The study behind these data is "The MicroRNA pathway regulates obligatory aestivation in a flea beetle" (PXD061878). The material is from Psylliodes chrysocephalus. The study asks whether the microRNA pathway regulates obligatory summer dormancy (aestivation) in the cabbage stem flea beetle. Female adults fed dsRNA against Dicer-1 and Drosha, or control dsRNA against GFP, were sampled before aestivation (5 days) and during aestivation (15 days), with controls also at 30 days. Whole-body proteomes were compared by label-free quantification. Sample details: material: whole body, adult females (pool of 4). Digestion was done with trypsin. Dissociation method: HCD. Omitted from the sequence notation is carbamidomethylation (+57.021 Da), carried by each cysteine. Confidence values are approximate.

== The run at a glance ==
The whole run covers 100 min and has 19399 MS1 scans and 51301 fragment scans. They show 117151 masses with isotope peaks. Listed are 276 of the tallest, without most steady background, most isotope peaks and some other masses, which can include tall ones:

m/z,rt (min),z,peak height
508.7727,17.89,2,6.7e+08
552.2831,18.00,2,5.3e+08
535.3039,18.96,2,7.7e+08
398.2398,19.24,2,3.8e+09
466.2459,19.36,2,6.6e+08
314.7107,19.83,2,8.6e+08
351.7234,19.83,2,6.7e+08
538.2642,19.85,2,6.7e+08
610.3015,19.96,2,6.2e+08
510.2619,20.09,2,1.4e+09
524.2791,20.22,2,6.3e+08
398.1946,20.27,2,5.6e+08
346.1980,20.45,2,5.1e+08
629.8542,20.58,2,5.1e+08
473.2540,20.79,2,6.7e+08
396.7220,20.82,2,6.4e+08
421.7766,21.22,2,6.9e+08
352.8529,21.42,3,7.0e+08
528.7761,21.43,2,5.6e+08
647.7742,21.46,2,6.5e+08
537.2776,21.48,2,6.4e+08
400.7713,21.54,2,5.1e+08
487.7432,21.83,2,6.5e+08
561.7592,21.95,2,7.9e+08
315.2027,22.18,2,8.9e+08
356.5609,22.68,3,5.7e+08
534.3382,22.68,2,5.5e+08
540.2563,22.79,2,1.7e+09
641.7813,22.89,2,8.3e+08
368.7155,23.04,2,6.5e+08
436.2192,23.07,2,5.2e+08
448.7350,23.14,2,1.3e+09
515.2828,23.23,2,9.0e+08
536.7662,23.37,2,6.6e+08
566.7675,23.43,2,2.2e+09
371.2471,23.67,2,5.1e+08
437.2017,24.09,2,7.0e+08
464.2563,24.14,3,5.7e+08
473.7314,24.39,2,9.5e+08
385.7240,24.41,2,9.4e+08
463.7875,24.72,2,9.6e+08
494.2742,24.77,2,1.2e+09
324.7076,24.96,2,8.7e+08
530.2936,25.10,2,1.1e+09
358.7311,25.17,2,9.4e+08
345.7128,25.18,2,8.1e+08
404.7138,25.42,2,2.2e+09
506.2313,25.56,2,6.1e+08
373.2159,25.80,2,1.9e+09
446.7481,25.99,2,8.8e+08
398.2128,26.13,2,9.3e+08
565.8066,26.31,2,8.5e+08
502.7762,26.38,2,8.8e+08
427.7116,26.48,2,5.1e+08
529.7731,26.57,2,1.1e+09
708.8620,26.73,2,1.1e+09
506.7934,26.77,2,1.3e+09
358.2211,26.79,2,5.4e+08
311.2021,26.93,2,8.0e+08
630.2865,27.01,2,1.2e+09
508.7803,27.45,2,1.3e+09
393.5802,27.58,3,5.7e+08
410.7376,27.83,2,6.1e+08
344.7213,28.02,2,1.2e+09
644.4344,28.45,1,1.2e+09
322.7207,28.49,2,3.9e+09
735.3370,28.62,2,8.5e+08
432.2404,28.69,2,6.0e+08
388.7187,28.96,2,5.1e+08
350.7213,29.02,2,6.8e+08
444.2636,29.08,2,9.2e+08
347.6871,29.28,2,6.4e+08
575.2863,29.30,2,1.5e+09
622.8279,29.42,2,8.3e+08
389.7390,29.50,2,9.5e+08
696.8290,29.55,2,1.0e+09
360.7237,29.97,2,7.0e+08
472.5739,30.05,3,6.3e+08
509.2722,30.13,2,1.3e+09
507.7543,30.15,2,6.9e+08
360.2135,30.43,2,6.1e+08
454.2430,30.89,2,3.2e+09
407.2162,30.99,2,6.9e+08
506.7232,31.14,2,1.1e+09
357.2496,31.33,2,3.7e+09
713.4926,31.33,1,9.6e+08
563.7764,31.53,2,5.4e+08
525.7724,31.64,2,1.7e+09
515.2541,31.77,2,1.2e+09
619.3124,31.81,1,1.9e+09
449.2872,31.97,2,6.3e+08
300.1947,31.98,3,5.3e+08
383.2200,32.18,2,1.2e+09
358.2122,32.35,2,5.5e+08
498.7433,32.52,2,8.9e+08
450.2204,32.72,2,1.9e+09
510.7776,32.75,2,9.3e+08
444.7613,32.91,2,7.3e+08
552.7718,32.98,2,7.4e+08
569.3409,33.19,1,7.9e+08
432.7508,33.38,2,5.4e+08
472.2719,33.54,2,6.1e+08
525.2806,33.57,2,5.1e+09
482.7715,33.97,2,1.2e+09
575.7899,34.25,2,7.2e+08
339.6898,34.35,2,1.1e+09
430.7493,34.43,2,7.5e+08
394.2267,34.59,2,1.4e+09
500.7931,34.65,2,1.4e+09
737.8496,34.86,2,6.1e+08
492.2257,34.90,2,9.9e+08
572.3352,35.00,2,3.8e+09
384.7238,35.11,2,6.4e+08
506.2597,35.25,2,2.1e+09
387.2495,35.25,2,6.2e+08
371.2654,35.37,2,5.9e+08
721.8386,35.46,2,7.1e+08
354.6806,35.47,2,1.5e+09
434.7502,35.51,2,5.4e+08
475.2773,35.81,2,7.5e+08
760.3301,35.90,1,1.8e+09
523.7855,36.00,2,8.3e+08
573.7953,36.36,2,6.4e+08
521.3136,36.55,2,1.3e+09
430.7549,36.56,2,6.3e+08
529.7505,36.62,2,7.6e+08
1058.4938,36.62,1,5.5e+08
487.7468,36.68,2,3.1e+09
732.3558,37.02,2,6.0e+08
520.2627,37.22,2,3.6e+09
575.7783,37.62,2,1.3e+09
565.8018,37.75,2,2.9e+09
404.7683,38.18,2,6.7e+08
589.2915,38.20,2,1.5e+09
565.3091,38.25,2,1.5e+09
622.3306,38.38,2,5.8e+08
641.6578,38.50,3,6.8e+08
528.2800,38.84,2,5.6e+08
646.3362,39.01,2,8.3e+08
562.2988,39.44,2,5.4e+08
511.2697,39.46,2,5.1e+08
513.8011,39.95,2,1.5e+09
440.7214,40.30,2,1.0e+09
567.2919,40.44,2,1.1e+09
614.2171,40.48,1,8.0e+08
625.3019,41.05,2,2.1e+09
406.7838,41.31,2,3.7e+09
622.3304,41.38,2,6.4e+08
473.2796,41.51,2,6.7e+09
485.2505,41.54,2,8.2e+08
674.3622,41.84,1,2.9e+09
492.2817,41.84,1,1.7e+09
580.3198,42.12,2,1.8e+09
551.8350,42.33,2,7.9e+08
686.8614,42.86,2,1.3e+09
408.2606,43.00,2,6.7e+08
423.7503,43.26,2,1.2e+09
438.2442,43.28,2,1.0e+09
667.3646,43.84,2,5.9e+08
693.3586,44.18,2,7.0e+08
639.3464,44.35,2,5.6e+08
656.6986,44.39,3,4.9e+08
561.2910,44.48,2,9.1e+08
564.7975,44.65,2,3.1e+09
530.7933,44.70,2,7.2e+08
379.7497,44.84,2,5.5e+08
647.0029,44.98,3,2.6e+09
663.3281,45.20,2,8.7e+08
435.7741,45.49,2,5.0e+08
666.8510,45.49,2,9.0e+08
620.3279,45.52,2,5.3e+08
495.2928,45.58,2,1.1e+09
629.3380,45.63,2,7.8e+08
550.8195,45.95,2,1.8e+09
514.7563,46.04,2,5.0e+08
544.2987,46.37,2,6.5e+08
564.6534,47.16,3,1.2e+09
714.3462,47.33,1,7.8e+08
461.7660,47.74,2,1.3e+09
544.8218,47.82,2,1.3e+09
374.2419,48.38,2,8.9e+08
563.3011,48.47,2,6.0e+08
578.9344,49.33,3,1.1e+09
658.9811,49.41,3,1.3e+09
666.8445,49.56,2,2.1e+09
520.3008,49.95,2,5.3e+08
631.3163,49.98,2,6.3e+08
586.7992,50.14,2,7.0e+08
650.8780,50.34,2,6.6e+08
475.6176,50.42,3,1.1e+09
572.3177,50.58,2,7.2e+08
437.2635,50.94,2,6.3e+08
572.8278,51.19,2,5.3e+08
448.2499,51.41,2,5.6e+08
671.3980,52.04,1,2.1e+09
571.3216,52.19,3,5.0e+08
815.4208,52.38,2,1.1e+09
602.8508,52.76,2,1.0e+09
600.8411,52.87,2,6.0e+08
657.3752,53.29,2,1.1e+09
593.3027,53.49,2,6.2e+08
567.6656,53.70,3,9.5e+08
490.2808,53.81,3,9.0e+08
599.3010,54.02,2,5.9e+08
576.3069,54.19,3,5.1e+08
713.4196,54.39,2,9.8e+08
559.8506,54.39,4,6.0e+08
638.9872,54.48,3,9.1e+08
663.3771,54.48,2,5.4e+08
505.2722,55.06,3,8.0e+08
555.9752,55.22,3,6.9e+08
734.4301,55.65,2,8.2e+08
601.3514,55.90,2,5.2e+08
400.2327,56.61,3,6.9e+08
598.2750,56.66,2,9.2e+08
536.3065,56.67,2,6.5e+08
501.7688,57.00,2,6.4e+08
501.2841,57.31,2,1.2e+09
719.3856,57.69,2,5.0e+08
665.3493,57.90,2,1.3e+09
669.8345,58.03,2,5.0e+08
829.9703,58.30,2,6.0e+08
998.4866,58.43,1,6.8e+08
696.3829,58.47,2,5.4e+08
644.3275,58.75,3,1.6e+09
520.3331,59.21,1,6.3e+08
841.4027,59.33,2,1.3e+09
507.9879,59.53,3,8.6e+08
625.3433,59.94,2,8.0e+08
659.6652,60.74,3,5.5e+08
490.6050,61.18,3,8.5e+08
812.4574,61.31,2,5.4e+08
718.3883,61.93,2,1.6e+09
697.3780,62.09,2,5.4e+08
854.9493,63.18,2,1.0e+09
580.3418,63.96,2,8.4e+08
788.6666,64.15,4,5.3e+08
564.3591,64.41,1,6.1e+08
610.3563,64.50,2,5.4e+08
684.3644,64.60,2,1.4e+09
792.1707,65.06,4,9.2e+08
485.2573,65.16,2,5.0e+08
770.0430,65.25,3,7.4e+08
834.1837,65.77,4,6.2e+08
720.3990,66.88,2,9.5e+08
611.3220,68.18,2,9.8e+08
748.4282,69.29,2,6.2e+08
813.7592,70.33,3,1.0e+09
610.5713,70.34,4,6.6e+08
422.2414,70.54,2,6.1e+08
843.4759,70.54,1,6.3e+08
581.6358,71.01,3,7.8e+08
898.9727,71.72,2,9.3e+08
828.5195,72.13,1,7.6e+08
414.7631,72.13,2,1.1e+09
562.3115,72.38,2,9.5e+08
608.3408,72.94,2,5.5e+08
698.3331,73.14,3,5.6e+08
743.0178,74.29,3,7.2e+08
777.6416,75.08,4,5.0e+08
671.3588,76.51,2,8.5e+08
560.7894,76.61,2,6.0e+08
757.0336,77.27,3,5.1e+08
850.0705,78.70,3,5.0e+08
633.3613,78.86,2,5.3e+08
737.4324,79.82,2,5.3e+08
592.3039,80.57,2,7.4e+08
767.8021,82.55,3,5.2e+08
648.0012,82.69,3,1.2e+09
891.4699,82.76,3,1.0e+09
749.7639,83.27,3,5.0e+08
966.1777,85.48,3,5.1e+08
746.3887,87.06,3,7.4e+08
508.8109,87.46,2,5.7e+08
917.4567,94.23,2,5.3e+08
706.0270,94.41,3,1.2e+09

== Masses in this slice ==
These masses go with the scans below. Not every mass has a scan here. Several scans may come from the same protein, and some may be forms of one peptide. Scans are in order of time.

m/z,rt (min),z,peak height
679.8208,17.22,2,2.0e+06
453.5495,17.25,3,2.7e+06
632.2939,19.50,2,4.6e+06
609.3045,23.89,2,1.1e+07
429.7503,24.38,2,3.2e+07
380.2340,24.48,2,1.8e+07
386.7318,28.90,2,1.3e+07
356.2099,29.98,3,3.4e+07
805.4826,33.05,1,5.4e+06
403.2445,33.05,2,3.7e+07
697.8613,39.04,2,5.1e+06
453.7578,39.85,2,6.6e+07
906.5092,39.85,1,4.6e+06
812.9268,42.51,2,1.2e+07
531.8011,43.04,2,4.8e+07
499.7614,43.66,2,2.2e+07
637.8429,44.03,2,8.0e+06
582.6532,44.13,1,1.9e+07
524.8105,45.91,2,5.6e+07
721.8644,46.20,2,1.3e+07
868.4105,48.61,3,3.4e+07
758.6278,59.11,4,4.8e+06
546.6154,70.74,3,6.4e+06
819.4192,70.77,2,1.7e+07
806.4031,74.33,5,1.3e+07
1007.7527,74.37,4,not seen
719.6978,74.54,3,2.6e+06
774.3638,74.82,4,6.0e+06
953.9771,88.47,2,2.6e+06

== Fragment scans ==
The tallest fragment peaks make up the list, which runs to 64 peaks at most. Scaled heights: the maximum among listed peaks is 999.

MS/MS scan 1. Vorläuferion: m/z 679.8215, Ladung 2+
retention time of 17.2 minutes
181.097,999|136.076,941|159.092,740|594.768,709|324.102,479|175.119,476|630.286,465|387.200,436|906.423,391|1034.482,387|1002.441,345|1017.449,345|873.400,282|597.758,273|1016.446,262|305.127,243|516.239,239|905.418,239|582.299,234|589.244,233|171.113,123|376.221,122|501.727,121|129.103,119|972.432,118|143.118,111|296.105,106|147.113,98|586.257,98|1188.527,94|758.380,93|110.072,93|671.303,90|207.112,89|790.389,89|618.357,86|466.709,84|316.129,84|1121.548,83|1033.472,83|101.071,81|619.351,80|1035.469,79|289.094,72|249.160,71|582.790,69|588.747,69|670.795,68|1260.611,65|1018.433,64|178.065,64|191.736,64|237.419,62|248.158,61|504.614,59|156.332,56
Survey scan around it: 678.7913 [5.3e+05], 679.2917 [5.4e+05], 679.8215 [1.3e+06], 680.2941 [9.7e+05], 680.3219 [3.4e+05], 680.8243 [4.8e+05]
Explained peaks: 175.119 = y1 +R, 387.200 = y3 +PD, 516.239 = y4 +E, 758.380 = y6 +NK, 873.400 = y7 +D, 1002.441 = y8 +E, 501.727 = y8++, 1188.527 = y9 +W, 594.768 = y9++, 630.286 = y10++ +A, 171.113 = b2 +VA, 972.432 = b8, 586.257 = y9-NH3++, 143.118 = a2, 671.303 = parent-NH3++, 159.092 = W immonium
ID: VAWEDNKEPDR
Estimated confidence: 99%

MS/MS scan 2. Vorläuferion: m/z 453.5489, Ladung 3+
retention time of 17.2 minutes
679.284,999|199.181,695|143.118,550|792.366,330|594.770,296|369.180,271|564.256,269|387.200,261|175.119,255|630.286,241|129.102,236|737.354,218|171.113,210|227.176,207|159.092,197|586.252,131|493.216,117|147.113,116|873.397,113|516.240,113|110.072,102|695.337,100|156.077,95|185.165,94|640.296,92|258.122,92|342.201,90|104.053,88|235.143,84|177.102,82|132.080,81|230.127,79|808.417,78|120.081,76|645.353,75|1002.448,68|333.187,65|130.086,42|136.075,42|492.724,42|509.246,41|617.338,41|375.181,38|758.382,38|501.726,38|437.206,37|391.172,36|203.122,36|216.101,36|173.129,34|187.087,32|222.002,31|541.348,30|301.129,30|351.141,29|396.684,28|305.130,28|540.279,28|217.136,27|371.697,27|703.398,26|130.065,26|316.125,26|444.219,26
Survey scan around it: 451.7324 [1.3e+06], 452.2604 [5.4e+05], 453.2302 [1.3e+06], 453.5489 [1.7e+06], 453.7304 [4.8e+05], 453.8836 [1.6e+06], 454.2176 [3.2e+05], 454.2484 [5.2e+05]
The same neutral mass as scan 1, in a different charge state and at about the same time. The peaks in common include scan 1's y3, y4, y6, y7, y8, y8++, y9++ and y10++.
Explained peaks: 175.119 = y1 +R, 387.200 = y3 +PD, 516.240 = y4 +E, 758.382 = y6 +NK, 873.397 = y7 +D, 437.206 = y7++, 1002.448 = y8 +E, 501.726 = y8++, 594.770 = y9++ +W, 630.286 = y10++ +A, 171.113 = b2 +VA, 492.724 = y8-H2O++, 493.216 = y8-NH3++, 586.252 = y9-NH3++, 143.118 = a2, 159.092 = W immonium
ID: VAWEDNKEPDR
Estimated confidence: 99%

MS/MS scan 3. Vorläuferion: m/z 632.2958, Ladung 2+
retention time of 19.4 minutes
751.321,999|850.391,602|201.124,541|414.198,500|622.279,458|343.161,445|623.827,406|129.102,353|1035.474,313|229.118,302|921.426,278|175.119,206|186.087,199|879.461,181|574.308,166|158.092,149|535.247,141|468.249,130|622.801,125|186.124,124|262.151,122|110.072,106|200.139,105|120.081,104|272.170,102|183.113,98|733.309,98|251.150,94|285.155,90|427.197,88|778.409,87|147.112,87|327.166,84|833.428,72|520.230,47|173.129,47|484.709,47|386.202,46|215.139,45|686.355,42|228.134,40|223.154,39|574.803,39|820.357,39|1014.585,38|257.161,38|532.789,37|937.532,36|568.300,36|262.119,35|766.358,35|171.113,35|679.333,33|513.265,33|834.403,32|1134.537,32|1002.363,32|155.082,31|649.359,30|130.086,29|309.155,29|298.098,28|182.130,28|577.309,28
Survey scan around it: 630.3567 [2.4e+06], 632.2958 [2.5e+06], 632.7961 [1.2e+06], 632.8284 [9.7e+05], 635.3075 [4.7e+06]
Explained peaks: 175.119 = y1 +R, 262.151 = y2 +S, 535.247 = y5 +GSE, 622.279 = y6 +S, 751.321 = y7 +E, 850.391 = y8 +V, 921.426 = y9 +A, 1035.474 = y10 +N, 229.118 = b2 +DL, 343.161 = b3 +N, 414.198 = b4 +A, 513.265 = b5 +V, 158.092 = y1-NH3, 733.309 = y7-H2O, 201.124 = a2, 386.202 = a4, 171.113 = internal-AV, 186.087 = internal-NA, 200.139 = internal-LN-CO, 228.134 = internal-LN, 285.155 = internal-NAV
ID: DLNAVESGSESR
Estimated confidence: 99%

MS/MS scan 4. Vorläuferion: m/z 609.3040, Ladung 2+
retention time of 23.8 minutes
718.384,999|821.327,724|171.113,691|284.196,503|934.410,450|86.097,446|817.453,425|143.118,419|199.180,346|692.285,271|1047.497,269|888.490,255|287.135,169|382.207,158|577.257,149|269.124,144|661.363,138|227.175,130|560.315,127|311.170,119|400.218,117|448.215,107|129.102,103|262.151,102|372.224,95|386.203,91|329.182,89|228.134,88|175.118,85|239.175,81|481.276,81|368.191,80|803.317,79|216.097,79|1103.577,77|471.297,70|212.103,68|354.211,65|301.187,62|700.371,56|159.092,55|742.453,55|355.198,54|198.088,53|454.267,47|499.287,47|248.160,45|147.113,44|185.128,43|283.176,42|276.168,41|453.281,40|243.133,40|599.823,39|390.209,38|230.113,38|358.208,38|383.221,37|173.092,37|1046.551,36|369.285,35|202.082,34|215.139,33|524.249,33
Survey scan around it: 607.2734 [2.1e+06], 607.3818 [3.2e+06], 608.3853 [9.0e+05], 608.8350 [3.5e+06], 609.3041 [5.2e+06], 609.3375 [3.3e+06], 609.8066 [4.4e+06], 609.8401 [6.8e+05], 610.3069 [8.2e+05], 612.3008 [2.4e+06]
Explained peaks: 175.118 = y1 +R, 262.151 = y2 +S, 448.215 = y4 +GE, 577.257 = y5 +E, 692.285 = y6 +D, 821.327 = y7 +E, 934.410 = y8 +I, 1047.497 = y9 +L, 524.249 = y9++, 171.113 = b2 +AV, 284.196 = b3 +L, 803.317 = y7-H2O, 143.118 = a2, 199.180 = internal-LI-CO, 215.139 = internal-IE-CO, 227.175 = internal-LI, 243.133 = internal-IE, 86.097 = L/I immonium
ID: AVLIEDEGESR
Estimated confidence: 99%

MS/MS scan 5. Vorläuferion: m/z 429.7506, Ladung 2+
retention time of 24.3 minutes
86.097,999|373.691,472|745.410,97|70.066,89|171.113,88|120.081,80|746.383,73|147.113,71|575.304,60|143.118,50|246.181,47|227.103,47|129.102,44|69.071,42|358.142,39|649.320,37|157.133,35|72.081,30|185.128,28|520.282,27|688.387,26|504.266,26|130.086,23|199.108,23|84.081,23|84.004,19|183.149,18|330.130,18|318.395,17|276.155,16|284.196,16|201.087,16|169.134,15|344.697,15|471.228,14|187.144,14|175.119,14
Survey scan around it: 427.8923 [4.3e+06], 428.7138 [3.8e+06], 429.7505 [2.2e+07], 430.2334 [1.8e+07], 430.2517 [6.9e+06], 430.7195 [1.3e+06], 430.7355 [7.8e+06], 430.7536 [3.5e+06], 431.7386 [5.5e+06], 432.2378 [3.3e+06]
Explained peaks: 147.113 = y1 +K, 246.181 = y2 +V, 504.266 = y4 +EE, 575.304 = y5 +A, 688.387 = y6 +L, 344.697 = y6++, 745.410 = y7 +G, 171.113 = b2 +IG, 284.196 = b3 +L, 129.102 = y1-H2O, 130.086 = y1-NH3, 143.118 = a2, 157.133 = internal-LA-CO, 185.128 = internal-LA, 201.087 = internal-AE, 330.130 = internal-AEE, 72.081 = V immonium, 84.081 = K-NH3 immonium, 86.097 = L/I immonium
ID: IGLAEEVK
Estimated confidence: 99%

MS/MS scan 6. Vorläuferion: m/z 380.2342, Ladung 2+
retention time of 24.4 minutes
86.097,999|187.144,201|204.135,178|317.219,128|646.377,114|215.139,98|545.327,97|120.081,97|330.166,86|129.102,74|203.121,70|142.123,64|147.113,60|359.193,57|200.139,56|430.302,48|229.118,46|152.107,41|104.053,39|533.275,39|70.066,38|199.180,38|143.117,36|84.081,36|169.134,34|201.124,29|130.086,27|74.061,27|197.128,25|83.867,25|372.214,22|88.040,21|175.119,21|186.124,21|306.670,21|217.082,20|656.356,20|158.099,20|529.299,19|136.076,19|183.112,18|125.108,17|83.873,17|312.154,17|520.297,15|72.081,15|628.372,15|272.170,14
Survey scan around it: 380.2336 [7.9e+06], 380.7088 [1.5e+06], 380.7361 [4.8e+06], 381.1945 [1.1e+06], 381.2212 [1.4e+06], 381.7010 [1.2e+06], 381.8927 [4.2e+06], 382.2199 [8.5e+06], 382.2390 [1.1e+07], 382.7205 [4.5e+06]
Explained peaks: 147.113 = y1 +K, 204.135 = y2 +G, 317.219 = y3 +I, 430.302 = y4 +I, 545.327 = y5 +D, 646.377 = y6 +T, 215.139 = b2 +LT, 330.166 = b3 +D, 129.102 = y1-H2O, 130.086 = y1-NH3, 186.124 = y2-H2O, 628.372 = y6-H2O, 197.128 = b2-H2O, 312.154 = b3-H2O, 187.144 = a2, 201.124 = internal-DI-CO, 217.082 = internal-TD, 229.118 = internal-DI, 74.061 = T immonium, 84.081 = K-NH3 immonium, 86.097 = L/I immonium, 88.040 = D immonium
ID: LTDIIGK
Estimated confidence: 99%

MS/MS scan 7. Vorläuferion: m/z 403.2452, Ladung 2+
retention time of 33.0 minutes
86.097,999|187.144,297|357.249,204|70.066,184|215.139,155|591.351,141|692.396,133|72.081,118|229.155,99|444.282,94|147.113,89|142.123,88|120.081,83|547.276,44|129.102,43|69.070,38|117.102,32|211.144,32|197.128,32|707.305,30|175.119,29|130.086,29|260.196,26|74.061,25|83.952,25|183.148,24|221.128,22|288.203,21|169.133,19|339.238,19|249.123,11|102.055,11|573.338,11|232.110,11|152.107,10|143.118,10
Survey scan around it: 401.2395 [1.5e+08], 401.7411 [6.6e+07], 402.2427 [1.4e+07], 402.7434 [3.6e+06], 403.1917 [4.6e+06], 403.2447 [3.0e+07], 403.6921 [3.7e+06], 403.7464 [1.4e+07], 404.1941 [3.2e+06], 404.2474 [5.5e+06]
Explained peaks: 147.113 = y1 +K, 260.196 = y2 +L, 357.249 = y3 +P, 444.282 = y4 +S, 591.351 = y5 +F, 692.396 = y6 +T, 215.139 = b2 +IT, 129.102 = y1-H2O, 130.086 = y1-NH3, 339.238 = y3-H2O, 573.338 = y5-H2O, 197.128 = b2-H2O, 187.144 = a2, 183.148 = internal-PL-CO, 211.144 = internal-PL, 221.128 = internal-TF-CO, 249.123 = internal-TF, 70.066 = P immonium, 74.061 = T immonium, 86.097 = L/I immonium, 120.081 = F immonium
ID: ITFSPLK
Estimated confidence: 99%

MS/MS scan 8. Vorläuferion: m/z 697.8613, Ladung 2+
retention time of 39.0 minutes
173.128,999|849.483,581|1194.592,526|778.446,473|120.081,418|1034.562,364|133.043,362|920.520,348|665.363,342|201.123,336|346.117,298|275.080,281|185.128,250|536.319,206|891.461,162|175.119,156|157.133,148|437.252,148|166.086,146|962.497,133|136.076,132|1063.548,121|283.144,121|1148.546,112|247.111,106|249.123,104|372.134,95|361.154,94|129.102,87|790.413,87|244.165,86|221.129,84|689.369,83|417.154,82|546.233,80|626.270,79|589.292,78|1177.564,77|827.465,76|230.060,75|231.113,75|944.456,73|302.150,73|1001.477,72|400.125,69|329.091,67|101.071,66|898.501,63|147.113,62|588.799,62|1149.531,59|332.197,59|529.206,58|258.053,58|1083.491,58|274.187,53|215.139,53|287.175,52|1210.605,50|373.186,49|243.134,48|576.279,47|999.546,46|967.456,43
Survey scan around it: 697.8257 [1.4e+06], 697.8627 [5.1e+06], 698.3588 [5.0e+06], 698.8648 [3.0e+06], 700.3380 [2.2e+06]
Explained peaks: 175.119 = y1 +R, 274.187 = y2 +V, 437.252 = y3 +Y, 536.319 = y4 +V, 665.363 = y5 +E, 778.446 = y6 +L, 849.483 = y7 +A, 920.520 = y8 +A, 1034.562 = y9 +N, 1194.592 = y10 +C, 201.123 = b2 +TV, 361.154 = b3 +C, 546.233 = b5 +NA, 1177.564 = y10-NH3, 588.799 = y10-H2O++, 589.292 = y10-NH3++, 529.206 = b5-NH3, 173.128 = a2, 157.133 = internal-AL-CO, 185.128 = internal-AL, 215.139 = internal-LE-CO, 243.134 = internal-LE, 275.080 = internal-CN, 346.117 = internal-CNA, 417.154 = internal-CNAA, 133.043 = C(cam) immonium, 136.076 = Y immonium
ID: TVCNAALEVYVR
Estimated confidence: 99%

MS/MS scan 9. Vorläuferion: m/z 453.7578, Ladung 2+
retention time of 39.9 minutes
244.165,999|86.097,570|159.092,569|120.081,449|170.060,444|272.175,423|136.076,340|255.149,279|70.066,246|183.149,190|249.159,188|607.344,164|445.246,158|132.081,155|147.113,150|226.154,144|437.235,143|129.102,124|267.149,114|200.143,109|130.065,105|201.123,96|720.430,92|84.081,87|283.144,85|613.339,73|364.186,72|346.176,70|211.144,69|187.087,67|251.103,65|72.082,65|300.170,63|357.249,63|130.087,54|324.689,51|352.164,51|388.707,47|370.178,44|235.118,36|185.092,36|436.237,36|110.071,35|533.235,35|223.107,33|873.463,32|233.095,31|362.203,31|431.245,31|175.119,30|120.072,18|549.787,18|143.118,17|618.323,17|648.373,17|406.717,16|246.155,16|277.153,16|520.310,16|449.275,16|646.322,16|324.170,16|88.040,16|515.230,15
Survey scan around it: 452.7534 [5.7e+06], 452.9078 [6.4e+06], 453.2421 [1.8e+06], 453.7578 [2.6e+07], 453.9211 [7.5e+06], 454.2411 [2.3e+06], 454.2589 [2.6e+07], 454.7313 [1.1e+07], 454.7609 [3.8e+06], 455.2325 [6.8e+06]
Explained peaks: 147.113 = y1 +K, 244.165 = y2 +P, 357.249 = y3 +I, 520.310 = y4 +Y, 607.344 = y5 +S, 720.430 = y6 +L, 300.170 = b2 +WL, 129.102 = y1-H2O, 130.087 = y1-NH3, 226.154 = y2-H2O, 272.175 = a2, 445.246 = parent-NH3++, 183.149 = internal-IP-CO, 201.123 = internal-LS, 211.144 = internal-IP, 223.107 = internal-SY-CO, 249.159 = internal-YI-CO, 251.103 = internal-SY, 277.153 = internal-YI, 346.176 = internal-LSY-H2O, 364.186 = internal-LSY, 70.066 = P immonium, 84.081 = K-NH3 immonium, 86.097 = L/I immonium, 136.076 = Y immonium, 159.092 = W immonium
ID: WLSYIPK
Estimated confidence: 99%

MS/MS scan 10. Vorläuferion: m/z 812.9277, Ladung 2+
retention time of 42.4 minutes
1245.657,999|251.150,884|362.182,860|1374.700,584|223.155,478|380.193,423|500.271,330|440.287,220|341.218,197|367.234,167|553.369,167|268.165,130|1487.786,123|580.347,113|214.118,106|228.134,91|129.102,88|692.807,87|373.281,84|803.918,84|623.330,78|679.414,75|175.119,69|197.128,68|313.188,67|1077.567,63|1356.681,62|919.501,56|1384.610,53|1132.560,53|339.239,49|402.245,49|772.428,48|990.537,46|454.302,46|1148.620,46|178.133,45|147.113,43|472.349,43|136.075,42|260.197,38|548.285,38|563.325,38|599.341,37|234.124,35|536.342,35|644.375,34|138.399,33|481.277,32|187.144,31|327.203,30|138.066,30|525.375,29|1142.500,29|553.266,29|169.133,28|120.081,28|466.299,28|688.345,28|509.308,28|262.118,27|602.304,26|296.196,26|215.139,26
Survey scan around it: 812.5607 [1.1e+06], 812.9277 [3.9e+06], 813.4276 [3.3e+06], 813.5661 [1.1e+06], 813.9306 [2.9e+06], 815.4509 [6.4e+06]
Explained peaks: 175.119 = y1 +R, 402.245 = y3 +IN, 644.375 = y5 +LE, 772.428 = y6 +Q, 919.501 = y7 +F, 990.537 = y8 +A, 1077.567 = y9 +S, 1245.657 = y11 +PA, 623.330 = y11++, 1374.700 = y12 +E, 1487.786 = y13 +L, 251.150 = b2 +HL, 380.193 = b3 +E, 548.285 = b5 +PA, 1356.681 = y12-H2O, 362.182 = b3-H2O, 688.345 = b7-H2O, 223.155 = a2, 803.918 = parent-H2O++, 228.134 = internal-IN, 120.081 = F immonium
ID: HLEPASAFQLEINR
Estimated confidence: 99%

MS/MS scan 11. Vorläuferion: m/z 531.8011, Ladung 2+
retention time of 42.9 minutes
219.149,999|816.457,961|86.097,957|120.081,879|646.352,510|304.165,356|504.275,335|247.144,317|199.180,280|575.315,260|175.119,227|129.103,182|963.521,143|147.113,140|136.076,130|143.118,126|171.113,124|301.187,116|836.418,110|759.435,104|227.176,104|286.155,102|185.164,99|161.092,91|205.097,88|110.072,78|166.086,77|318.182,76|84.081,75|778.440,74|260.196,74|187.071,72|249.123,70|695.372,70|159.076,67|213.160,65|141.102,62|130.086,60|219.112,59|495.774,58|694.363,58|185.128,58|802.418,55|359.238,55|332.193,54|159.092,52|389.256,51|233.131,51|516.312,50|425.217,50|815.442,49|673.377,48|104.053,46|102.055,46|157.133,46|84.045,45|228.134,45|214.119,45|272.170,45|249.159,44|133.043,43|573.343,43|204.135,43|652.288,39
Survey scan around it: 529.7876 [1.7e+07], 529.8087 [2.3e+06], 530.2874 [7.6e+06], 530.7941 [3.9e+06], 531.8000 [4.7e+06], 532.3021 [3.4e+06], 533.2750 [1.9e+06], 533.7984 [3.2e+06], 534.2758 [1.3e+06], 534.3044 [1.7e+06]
Explained peaks: 175.119 = y1 +R, 359.238 = y3 +IA, 646.352 = y6 +ASE, 759.435 = y7 +L, 816.457 = y8 +G, 963.521 = y9 +F, 247.144 = b2 +VF, 304.165 = b3 +G, 575.315 = b6 +LAS, 286.155 = b3-H2O, 219.149 = a2, 143.118 = internal-GL-CO, 157.133 = internal-LA-CO, 159.076 = internal-AS, 171.113 = internal-GL, 185.128 = internal-LA, 205.097 = internal-FG, 318.182 = internal-FGL, 84.045 = E-H2O immonium, 86.097 = L/I immonium, 102.055 = E immonium, 120.081 = F immonium
ID: VFGLASEIAR
Estimated confidence: 99%

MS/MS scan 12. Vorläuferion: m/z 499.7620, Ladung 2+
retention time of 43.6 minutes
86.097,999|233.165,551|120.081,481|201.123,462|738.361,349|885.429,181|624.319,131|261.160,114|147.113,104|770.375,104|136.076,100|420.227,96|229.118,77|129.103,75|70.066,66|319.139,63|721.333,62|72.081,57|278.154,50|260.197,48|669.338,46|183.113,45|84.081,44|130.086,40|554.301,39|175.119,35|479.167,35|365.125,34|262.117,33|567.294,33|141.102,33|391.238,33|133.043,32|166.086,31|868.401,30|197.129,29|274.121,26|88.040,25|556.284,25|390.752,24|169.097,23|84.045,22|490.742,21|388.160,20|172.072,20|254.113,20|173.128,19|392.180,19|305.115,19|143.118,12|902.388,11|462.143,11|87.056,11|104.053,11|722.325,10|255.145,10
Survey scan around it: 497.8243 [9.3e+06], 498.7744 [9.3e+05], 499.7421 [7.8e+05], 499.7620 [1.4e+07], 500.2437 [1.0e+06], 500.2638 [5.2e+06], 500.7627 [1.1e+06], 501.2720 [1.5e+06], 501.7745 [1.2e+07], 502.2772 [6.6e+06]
Explained peaks: 147.113 = y1 +K, 260.197 = y2 +L, 420.227 = y3 +C, 567.294 = y4 +F, 624.319 = y5 +G, 738.361 = y6 +N, 885.429 = y7 +F, 261.160 = b2 +IF, 129.103 = y1-H2O, 130.086 = y1-NH3, 721.333 = y6-NH3, 868.401 = y7-NH3, 233.165 = a2, 172.072 = internal-NG, 262.117 = internal-FN, 274.121 = internal-CL, 319.139 = internal-FNG, 365.125 = internal-GFC, 479.167 = internal-NGFC, 84.081 = K-NH3 immonium, 86.097 = L/I immonium, 87.056 = N immonium, 120.081 = F immonium, 133.043 = C(cam) immonium
ID: IFNGFCLK
Estimated confidence: 99%

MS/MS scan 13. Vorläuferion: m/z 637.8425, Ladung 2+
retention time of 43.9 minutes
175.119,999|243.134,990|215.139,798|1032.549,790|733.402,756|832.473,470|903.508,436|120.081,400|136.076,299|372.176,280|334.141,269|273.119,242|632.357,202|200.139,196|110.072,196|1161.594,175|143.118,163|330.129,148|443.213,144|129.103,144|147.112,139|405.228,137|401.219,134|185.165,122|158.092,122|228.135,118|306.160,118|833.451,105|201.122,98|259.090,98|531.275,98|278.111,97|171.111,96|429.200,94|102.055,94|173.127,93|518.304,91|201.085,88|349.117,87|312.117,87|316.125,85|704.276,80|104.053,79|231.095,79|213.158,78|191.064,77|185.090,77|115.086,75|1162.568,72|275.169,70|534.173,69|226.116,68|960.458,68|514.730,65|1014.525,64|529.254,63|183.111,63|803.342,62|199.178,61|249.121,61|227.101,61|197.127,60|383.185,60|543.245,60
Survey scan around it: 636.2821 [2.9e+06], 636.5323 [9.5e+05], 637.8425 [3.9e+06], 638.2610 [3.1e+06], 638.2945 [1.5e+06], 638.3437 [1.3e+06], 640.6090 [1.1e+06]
Explained peaks: 175.119 = y1 +R, 306.160 = y2 +M, 405.228 = y3 +V, 632.357 = y5 +NL, 733.402 = y6 +T, 832.473 = y7 +V, 903.508 = y8 +A, 1032.549 = y9 +E, 1161.594 = y10 +E, 243.134 = b2 +IE, 372.176 = b3 +E, 443.213 = b4 +A, 158.092 = y1-NH3, 215.139 = a2, 143.118 = internal-AV-CO, 171.111 = internal-AV, 173.127 = internal-VT-CO, 183.111 = internal-VT-H2O, 185.165 = internal-LV-CO, 200.139 = internal-NL-CO, 201.085 = internal-EA, 201.122 = internal-VT, 213.158 = internal-LV, 228.135 = internal-NL, 259.090 = internal-EE, 312.117 = internal-EEA-H2O, 330.129 = internal-EEA, 429.200 = internal-EEAV, 102.055 = E immonium, 104.053 = M immonium
ID: IEEAVTNLVMR
Estimated confidence: 99%

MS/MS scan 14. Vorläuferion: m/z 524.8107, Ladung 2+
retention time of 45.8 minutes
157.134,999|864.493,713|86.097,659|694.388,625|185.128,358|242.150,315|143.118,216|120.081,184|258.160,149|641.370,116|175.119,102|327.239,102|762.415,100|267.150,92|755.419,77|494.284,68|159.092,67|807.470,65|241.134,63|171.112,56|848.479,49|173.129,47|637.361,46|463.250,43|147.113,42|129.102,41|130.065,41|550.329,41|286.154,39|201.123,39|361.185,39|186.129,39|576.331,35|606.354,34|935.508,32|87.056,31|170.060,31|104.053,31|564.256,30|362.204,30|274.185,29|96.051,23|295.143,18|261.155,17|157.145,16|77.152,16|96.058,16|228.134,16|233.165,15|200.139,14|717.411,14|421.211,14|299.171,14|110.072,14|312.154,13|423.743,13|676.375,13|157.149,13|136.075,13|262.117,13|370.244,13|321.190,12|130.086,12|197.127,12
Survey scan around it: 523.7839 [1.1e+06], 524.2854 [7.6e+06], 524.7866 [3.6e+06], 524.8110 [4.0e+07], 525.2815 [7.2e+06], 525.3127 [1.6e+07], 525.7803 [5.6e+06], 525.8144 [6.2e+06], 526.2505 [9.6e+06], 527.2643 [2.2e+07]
Explained peaks: 175.119 = y1 +R, 274.185 = y2 +V, 550.329 = y4 +YL, 637.361 = y5 +S, 694.388 = y6 +G, 807.470 = y7 +I, 864.493 = y8 +G, 185.128 = b2 +AI, 242.150 = b3 +G, 370.244 = y3-NH3, 676.375 = y6-H2O, 423.743 = y8-H2O++, 157.134 = a2, 143.118 = internal-IG-CO, 171.112 = internal-IG, 228.134 = internal-GIG, 421.211 = internal-IGSY, 86.097 = L/I immonium, 136.075 = Y immonium
ID: AIGIGSYLVR
Estimated confidence: 99%
Probably mixed in: WVWLTTNK (2+), giving 147.113 = y1, 261.155 = y2, 286.154 = b2, 362.204 = y3, 463.250 = y4, 576.331 = y5, 762.415 = y6

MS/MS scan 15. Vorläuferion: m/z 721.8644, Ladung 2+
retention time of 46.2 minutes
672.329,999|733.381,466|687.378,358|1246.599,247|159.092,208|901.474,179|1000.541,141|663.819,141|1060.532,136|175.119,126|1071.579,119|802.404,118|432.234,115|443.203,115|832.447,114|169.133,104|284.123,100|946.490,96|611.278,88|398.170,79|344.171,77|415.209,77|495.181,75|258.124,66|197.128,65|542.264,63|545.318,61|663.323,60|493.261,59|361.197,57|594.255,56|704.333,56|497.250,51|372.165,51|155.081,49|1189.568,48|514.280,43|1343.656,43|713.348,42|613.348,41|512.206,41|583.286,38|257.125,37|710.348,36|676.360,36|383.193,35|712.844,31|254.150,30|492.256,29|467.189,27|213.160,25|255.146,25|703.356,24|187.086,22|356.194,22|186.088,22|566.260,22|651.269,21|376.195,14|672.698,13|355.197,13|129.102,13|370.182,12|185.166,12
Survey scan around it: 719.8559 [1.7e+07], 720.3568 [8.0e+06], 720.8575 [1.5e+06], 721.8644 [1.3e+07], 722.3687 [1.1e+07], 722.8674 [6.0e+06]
Explained peaks: 175.119 = y1 +R, 361.197 = y2 +W, 432.234 = y3 +A, 545.318 = y4 +I, 676.360 = y5 +M, 733.381 = y6 +G, 832.447 = y7 +V, 946.490 = y8 +N, 1060.532 = y9 +N, 1189.568 = y10 +E, 1246.599 = y11 +G, 1343.656 = y12 +P, 672.329 = y12++, 197.128 = b2 +VP, 254.150 = b3 +G, 383.193 = b4 +E, 611.278 = b6 +NN, 710.348 = b7 +V, 344.171 = y2-NH3, 415.209 = y3-NH3, 663.323 = y12-H2O++, 663.819 = y12-NH3++, 594.255 = b6-NH3, 169.133 = a2, 355.197 = a4, 583.286 = a6, 713.348 = parent-NH3++, 155.081 = internal-PG, 258.124 = internal-AW, 284.123 = internal-PGE, 398.170 = internal-PGEN, 512.206 = internal-PGENN, 159.092 = W immonium
ID: VPGENNVGMIAWR
Estimated confidence: 99%
Probably mixed in: GGAWAVVDPTINSR (2+), giving 186.088 = b3, 372.165 = b4, 376.195 = y3, 443.203 = b5, 687.378 = y6, 802.404 = y7, 901.474 = y8, 1000.541 = y9, 1071.579 = y10

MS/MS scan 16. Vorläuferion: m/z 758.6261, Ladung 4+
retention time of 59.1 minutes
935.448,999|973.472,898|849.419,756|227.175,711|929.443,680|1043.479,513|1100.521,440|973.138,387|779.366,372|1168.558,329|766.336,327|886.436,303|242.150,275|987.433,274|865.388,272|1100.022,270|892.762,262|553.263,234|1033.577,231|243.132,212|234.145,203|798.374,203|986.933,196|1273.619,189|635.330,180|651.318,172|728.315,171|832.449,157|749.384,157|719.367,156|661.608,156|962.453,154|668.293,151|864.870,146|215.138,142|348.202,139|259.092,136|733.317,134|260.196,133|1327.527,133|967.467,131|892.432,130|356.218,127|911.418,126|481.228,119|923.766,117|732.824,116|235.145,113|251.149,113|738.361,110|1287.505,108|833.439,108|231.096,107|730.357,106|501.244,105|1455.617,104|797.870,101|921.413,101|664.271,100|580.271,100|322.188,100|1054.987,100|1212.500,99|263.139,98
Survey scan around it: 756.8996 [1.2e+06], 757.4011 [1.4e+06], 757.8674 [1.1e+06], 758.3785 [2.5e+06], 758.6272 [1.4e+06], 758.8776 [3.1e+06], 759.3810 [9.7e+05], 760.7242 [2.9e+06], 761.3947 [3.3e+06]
Explained peaks: 234.145 = y2 +SK, 553.263 = y5 +STM, 668.293 = y6 +D, 911.418 = y8 +KD, 1212.500 = y11 +EGD, 1327.527 = y12 +D, 664.271 = y12++, 1455.617 = y13 +K, 728.315 = y13++, 864.870 = y15++ +CI, 921.413 = y16++ +I, 986.933 = y17++ +M, 1043.479 = y18++ +L, 1100.022 = y19++ +I, 1168.558 = y20++ +H, 779.366 = y20+++, 1273.619 = y22++ +PI, 849.419 = y22+++, 892.432 = y23+++ +E, 935.448 = y24+++ +E, 973.138 = y25+++ +I, 227.175 = b2 +II, 356.218 = b3 +E, 832.449 = b7, 215.138 = internal-IE-CO, 231.096 = internal-EE-CO, 243.132 = internal-IE, 251.149 = internal-IH, 259.092 = internal-EE, 348.202 = internal-PIH, 892.762 = y23+++ 13C, 973.472 = y25+++ 13C, 987.433 = y17++ 13C, 1100.521 = y19++ 13C
ID: IIEEPIHILMICIKDEGDKDDSTMSK via the M+1 peak
Estimated confidence: 99%

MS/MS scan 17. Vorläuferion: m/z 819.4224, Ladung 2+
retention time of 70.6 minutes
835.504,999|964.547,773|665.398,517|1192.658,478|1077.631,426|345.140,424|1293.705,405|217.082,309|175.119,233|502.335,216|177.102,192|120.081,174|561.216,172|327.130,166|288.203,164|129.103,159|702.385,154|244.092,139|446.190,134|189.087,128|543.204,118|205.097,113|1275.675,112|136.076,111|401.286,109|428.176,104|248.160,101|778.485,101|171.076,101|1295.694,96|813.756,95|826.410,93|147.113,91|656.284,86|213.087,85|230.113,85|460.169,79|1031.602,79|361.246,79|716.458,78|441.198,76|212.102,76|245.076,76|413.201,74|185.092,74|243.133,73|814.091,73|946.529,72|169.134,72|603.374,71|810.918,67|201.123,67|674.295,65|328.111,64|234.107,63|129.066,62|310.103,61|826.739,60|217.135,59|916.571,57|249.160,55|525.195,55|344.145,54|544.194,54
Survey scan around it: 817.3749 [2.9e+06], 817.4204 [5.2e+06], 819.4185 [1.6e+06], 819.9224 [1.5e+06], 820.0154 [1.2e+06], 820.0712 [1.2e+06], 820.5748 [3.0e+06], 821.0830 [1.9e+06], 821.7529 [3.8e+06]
Explained peaks: 175.119 = y1 +R, 288.203 = y2 +L, 401.286 = y3 +I, 502.335 = y4 +T, 665.398 = y5 +Y, 778.485 = y6 +I, 835.504 = y7 +G, 964.547 = y8 +E, 1077.631 = y9 +L, 1192.658 = y10 +D, 1293.705 = y11 +T, 217.082 = b2 +TD, 345.140 = b3 +Q, 446.190 = b4 +T, 561.216 = b5 +D, 674.295 = b6 +L, 946.529 = y8-H2O, 702.385 = y12-H2O++, 327.130 = b3-H2O, 328.111 = b3-NH3, 428.176 = b4-H2O, 543.204 = b5-H2O, 544.194 = b5-NH3, 656.284 = b6-H2O, 189.087 = a2, 212.102 = internal-QT-H2O, 230.113 = internal-QT, 243.133 = internal-LE, 244.092 = internal-DQ, 460.169 = internal-DQTD, 136.076 = Y immonium
ID: TDQTDLEGIYTILR
Estimated confidence: 99%

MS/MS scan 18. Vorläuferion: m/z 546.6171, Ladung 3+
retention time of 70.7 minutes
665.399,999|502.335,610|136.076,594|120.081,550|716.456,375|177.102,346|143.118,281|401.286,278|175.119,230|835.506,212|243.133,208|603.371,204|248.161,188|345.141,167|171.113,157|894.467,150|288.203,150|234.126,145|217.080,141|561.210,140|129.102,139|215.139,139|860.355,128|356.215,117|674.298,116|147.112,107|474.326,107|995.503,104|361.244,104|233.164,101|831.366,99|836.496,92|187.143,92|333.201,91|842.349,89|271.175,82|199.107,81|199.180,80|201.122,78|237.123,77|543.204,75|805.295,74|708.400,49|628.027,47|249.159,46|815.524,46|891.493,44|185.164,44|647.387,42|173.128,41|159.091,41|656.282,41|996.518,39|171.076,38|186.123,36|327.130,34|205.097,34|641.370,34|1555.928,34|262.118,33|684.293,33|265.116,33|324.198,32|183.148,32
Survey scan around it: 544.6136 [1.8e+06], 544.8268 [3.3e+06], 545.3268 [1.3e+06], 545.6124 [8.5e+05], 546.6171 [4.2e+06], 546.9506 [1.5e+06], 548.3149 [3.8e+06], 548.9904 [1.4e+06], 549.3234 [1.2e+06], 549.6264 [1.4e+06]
Same neutral mass as scan 17, in a different charge state and at about the same time. Recurring here: that scan's b5, b6, y1, y2, y3, y4, y5 and y7.
Explained peaks: 175.119 = y1 +R, 288.203 = y2 +L, 401.286 = y3 +I, 502.335 = y4 +T, 665.399 = y5 +Y, 333.201 = y5++, 835.506 = y7 +GI, 217.080 = b2 +TD, 345.141 = b3 +Q, 561.210 = b5 +TD, 674.298 = b6 +L, 860.355 = b8 +EG, 271.175 = y2-NH3, 647.387 = y5-H2O, 324.198 = y5-H2O++, 327.130 = b3-H2O, 543.204 = b5-H2O, 656.282 = b6-H2O, 842.349 = b8-H2O, 143.118 = internal-GI-CO, 171.113 = internal-GI, 187.143 = internal-TI-CO, 215.139 = internal-TI, 237.123 = internal-YT-CO, 243.133 = internal-LE, 265.116 = internal-YT, 136.076 = Y immonium
ID: TDQTDLEGIYTILR
Estimated confidence: 99%

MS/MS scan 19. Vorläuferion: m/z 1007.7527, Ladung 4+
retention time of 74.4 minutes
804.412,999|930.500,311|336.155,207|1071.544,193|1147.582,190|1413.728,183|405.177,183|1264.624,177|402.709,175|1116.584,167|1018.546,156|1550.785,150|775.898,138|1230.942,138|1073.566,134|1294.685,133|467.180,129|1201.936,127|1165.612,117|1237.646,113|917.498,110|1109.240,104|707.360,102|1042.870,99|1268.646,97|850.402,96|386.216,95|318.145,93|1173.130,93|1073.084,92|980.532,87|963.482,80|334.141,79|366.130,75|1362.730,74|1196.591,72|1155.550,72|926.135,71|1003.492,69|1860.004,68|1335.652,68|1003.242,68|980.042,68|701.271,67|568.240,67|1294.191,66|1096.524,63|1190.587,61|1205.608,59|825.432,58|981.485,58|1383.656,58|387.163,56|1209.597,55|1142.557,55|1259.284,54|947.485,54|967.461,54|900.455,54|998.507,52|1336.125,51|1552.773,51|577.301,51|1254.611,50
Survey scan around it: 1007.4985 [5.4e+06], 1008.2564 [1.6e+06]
Explained peaks: 386.216 = y3 +PNR, 707.360 = y6 +PSH, 804.412 = y7 +P, 402.709 = y7++, 917.498 = y8 +L, 1018.546 = y9 +T, 1165.612 = y10 +F, 1413.728 = y12 +FT, 1550.785 = y13 +H, 775.898 = y13++, 825.432 = y14++ +V, 1860.004 = y16 +PL, 930.500 = y16++, 980.042 = y17++ +V, 1116.584 = y20++ +SGE, 1173.130 = y21++ +L, 1237.646 = y22++ +E, 1294.191 = y23++ +L, 1362.730 = y24++ +H, 1071.544 = y28+++, 1109.240 = y29+++ +I, 1147.582 = y30+++ +D, 1201.936 = y31+++ +Y, 1230.942 = y32+++ +S, 1264.624 = y33+++ +T, 336.155 = b3 +AYT, 701.271 = b6 +SYD, 1003.492 = b26+++, 318.145 = b3-H2O, 405.177 = b4-H2O, 568.240 = b5-H2O, 366.130 = internal-SYD, 467.180 = internal-TSYD, 1294.685 = y23++ 13C
ID: AYTSYDISCLQHLELSGEVPLVHFTFTLPPSHPNR via the M+2 peak
Estimated confidence: 95%

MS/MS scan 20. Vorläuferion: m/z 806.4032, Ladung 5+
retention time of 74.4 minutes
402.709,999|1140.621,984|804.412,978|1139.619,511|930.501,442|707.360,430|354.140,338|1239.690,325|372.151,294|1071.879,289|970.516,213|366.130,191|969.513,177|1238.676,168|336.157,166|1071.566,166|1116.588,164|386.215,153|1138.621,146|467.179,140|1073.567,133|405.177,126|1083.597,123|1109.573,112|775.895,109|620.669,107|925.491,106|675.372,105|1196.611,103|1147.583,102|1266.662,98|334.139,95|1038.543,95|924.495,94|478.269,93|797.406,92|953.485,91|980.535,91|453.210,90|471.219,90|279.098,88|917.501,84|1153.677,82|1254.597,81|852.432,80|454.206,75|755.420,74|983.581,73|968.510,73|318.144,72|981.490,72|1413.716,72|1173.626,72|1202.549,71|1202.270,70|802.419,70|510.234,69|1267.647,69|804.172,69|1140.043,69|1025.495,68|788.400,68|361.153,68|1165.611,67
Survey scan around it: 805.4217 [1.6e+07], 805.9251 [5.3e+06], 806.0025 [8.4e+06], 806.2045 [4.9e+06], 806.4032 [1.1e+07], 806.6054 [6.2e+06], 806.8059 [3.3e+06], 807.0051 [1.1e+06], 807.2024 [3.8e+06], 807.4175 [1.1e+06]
Explained peaks: 386.215 = y3 +PNR, 707.360 = y6 +PSH, 804.412 = y7 +P, 402.709 = y7++, 917.501 = y8 +L, 1165.611 = y10 +FT, 1266.662 = y11 +T, 1413.716 = y12 +F, 775.895 = y13++ +H, 930.501 = y16++ +PLV, 620.669 = y16+++, 1116.588 = y20++, 1147.583 = y30+++, 336.157 = b3 +AYT, 318.144 = b3-H2O, 405.177 = b4-H2O, 361.153 = internal-ISC, 366.130 = internal-SYD, 467.179 = internal-TSYD
ID: AYTSYDISCLQHLELSGEVPLVHFTFTLPPSHPNR via the M+2 peak
Estimated confidence: 85%

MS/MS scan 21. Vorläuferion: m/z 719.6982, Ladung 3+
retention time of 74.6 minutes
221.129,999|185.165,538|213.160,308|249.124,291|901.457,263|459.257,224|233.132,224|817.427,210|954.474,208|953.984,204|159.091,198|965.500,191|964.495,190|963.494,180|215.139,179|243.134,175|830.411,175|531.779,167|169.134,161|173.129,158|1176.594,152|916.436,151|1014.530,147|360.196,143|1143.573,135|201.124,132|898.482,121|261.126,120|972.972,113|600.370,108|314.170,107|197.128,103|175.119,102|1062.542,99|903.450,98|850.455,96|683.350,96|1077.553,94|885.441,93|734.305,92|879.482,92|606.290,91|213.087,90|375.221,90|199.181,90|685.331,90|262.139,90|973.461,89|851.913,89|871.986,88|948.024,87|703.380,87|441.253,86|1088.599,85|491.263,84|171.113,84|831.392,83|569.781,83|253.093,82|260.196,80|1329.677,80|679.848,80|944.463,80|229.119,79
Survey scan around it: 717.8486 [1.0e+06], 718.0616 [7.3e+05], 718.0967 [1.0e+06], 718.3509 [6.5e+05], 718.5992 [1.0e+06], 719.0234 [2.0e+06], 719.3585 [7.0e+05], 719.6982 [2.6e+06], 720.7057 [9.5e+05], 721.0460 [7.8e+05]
Explained peaks: 459.257 = y4, 683.350 = y6 +SH, 830.411 = y7 +F, 901.457 = y8 +A, 851.913 = y15++, 916.436 = y16++ +E, 972.972 = y17++ +L, 213.160 = b2 +VI, 1014.530 = b9, 1143.573 = b10 +E, 441.253 = y4-H2O, 221.129 = y4-H2O++, 953.984 = b17-NH3++, 185.165 = a2, 314.170 = internal-LEA
ID: VILEAMDELEIAFSHPQSK
Estimated confidence: 90%

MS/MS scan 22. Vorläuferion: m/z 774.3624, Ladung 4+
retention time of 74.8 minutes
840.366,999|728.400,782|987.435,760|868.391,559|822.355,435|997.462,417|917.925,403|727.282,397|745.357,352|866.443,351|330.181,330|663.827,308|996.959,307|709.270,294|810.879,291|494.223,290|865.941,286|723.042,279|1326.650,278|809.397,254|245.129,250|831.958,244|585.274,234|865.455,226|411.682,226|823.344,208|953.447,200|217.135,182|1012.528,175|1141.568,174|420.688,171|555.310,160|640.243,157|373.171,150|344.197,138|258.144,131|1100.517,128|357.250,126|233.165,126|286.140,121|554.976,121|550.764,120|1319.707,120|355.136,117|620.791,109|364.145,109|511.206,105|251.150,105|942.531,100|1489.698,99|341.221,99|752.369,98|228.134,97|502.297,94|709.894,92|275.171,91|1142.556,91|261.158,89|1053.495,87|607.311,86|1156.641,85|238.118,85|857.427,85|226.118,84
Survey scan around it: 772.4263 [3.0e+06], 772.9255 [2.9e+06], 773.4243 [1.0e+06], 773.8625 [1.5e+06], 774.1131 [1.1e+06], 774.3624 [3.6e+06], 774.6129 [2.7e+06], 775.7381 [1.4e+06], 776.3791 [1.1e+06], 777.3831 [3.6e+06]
Explained peaks: 275.171 = y2 +QK, 502.297 = y4 +NL, 728.400 = y6 +PE, 865.455 = y7 +H, 1012.528 = y8 +F, 1141.568 = y9 +E, 1326.650 = y11 +GQ, 663.827 = y11++, 1489.698 = y12 +Y, 745.357 = y12++, 810.879 = y13++ +M, 868.391 = y14++ +D, 917.925 = y15++ +V, 953.447 = y16++ +A, 996.959 = y17++ +S, 1053.495 = y18++ +L, 511.206 = b4, 640.243 = b5 +E, 727.282 = b6 +S, 364.145 = b6++, 840.366 = b7 +I, 420.688 = b7++, 987.435 = b8 +F, 494.223 = b8++, 1100.517 = b9 +L, 550.764 = b9++, 258.144 = y2-NH3, 709.270 = b6-H2O, 355.136 = b6-H2O++, 822.355 = b7-H2O, 823.344 = b7-NH3, 411.682 = b7-H2O++, 585.274 = b10-H2O++, 620.791 = b11-H2O++, 228.134 = internal-NL, 233.165 = internal-IF-CO, 261.158 = internal-IF, 286.140 = internal-AVD, 373.171 = internal-SAVD, 997.462 = y17++ 13C
ID: HNQMESIFLSAVDMYGQEFHPENLQK via the M+2 peak
Estimated confidence: 99%

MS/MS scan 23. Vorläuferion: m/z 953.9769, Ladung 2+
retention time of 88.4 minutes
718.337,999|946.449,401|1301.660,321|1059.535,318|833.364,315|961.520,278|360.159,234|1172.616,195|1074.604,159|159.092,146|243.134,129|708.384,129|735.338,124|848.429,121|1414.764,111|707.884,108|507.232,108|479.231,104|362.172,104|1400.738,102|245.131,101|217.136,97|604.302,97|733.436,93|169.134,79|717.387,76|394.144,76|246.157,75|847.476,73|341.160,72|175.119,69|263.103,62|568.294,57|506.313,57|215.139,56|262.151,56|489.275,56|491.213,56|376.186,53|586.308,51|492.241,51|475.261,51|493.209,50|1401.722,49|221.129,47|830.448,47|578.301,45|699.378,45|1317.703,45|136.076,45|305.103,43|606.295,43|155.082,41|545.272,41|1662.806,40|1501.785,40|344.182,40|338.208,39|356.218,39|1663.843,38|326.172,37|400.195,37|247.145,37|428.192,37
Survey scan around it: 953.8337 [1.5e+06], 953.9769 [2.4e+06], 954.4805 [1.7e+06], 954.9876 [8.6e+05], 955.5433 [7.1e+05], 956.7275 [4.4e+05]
Explained peaks: 175.119 = y1 +R, 262.151 = y2 +S, 492.241 = y4 +TE, 718.337 = y6 +PE, 833.364 = y7 +D, 946.449 = y8 +L, 1059.535 = y9 +I, 1172.616 = y10 +L, 1301.660 = y11 +E, 1400.738 = y12 +V, 245.131 = b2 +LM, 360.159 = b3 +D, 507.232 = b4 +F, 606.295 = b5 +V, 735.338 = b6 +E, 848.429 = b7 +L, 578.301 = y10-NH3++, 217.136 = a2, 479.231 = a4, 215.139 = internal-EL-CO, 243.134 = internal-EL, 247.145 = internal-FV, 263.103 = internal-DF, 326.172 = internal-LDP, 338.208 = internal-ELI-H2O, 356.218 = internal-ELI, 362.172 = internal-DFV, 376.186 = internal-FVE, 394.144 = internal-MDF, 491.213 = internal-DFVE, 493.209 = internal-MDFV
ID: LMDFVELILDPETESR
Estimated confidence: 99%

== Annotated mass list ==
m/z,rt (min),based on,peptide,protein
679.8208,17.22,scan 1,VAWEDNKEPDR,Acetyl-CoA carboxylase (A0A9P0CJ11)
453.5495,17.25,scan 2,VAWEDNKEPDR,Acetyl-CoA carboxylase (A0A9P0CJ11)
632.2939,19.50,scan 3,DLNAVESGSESR,Acetyl-CoA carboxylase (A0A9P0CJ11)
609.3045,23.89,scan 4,AVLIEDEGESR,Acetyl-CoA carboxylase (A0A9P0CJ11)
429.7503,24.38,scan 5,IGLAEEVK,Acetyl-CoA carboxylase (A0A9P0CJ11)
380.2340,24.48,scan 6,LTDIIGK,Acetyl-CoA carboxylase (A0A9P0CJ11)
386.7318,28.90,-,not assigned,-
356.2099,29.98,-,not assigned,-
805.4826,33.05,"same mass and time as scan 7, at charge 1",ITFSPLK,Acetyl-CoA carboxylase (A0A9P0CJ11)
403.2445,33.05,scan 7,ITFSPLK,Acetyl-CoA carboxylase (A0A9P0CJ11)
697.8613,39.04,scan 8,TVCNAALEVYVR,Acetyl-CoA carboxylase (A0A9P0CJ11)
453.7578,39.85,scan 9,WLSYIPK,Acetyl-CoA carboxylase (A0A9P0CJ11)
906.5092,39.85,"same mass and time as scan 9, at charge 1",WLSYIPK,Acetyl-CoA carboxylase (A0A9P0CJ11)
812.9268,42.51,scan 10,HLEPASAFQLEINR,Acetyl-CoA carboxylase (A0A9P0CJ11)
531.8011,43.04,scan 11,VFGLASEIAR,Acetyl-CoA carboxylase (A0A9P0CJ11)
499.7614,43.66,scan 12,IFNGFCLK,Acetyl-CoA carboxylase (A0A9P0CJ11)
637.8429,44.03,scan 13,IEEAVTNLVMR,Acetyl-CoA carboxylase (A0A9P0CJ11)
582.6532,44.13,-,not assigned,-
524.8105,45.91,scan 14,AIGIGSYLVR,Acetyl-CoA carboxylase (A0A9P0CJ11)
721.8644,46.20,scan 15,VPGENNVGMIAWR,Acetyl-CoA carboxylase (A0A9P0CJ11)
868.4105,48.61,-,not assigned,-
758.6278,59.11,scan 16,IIEEPIHILMICIKDEGDKDDSTMSK via the M+1 peak,Acetyl-CoA carboxylase (A0A9P0CJ11)
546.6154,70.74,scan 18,TDQTDLEGIYTILR,Acetyl-CoA carboxylase (A0A9P0CJ11)
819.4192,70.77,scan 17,TDQTDLEGIYTILR,Acetyl-CoA carboxylase (A0A9P0CJ11)
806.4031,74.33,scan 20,AYTSYDISCLQHLELSGEVPLVHFTFTLPPSHPNR via the M+2 peak,Acetyl-CoA carboxylase (A0A9P0CJ11)
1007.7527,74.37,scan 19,AYTSYDISCLQHLELSGEVPLVHFTFTLPPSHPNR via the M+2 peak,Acetyl-CoA carboxylase (A0A9P0CJ11)
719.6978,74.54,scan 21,VILEAMDELEIAFSHPQSK,Acetyl-CoA carboxylase (A0A9P0CJ11)
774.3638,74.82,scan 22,HNQMESIFLSAVDMYGQEFHPENLQK via the M+2 peak,Acetyl-CoA carboxylase (A0A9P0CJ11)
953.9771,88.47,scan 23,LMDFVELILDPETESR,Acetyl-CoA carboxylase (A0A9P0CJ11)

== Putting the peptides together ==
- Scans 1, 2, 3, 4, 5, 6, 7, 8, 9, 10, 11, 12, 13, 14, 15, 16, 17, 18, 19, 20, 21, 22 and 23: 20 peptides of Acetyl-CoA carboxylase (PSYICH_LOCUS350, A0A9P0CJ11). These scans cover residues 1170-1195, 1217-1228, 1230-1264, 1328-1339, 1362-1395, 1408-1414, 1438-1451, 1515-1533, 1555-1565, 1698-1713, 1720-1732, 1767-1776, 1793-1800, 1805-1815, 1838-1848, 1851-1857, 1893-1902 and 1953-1973 of its 2444 residues.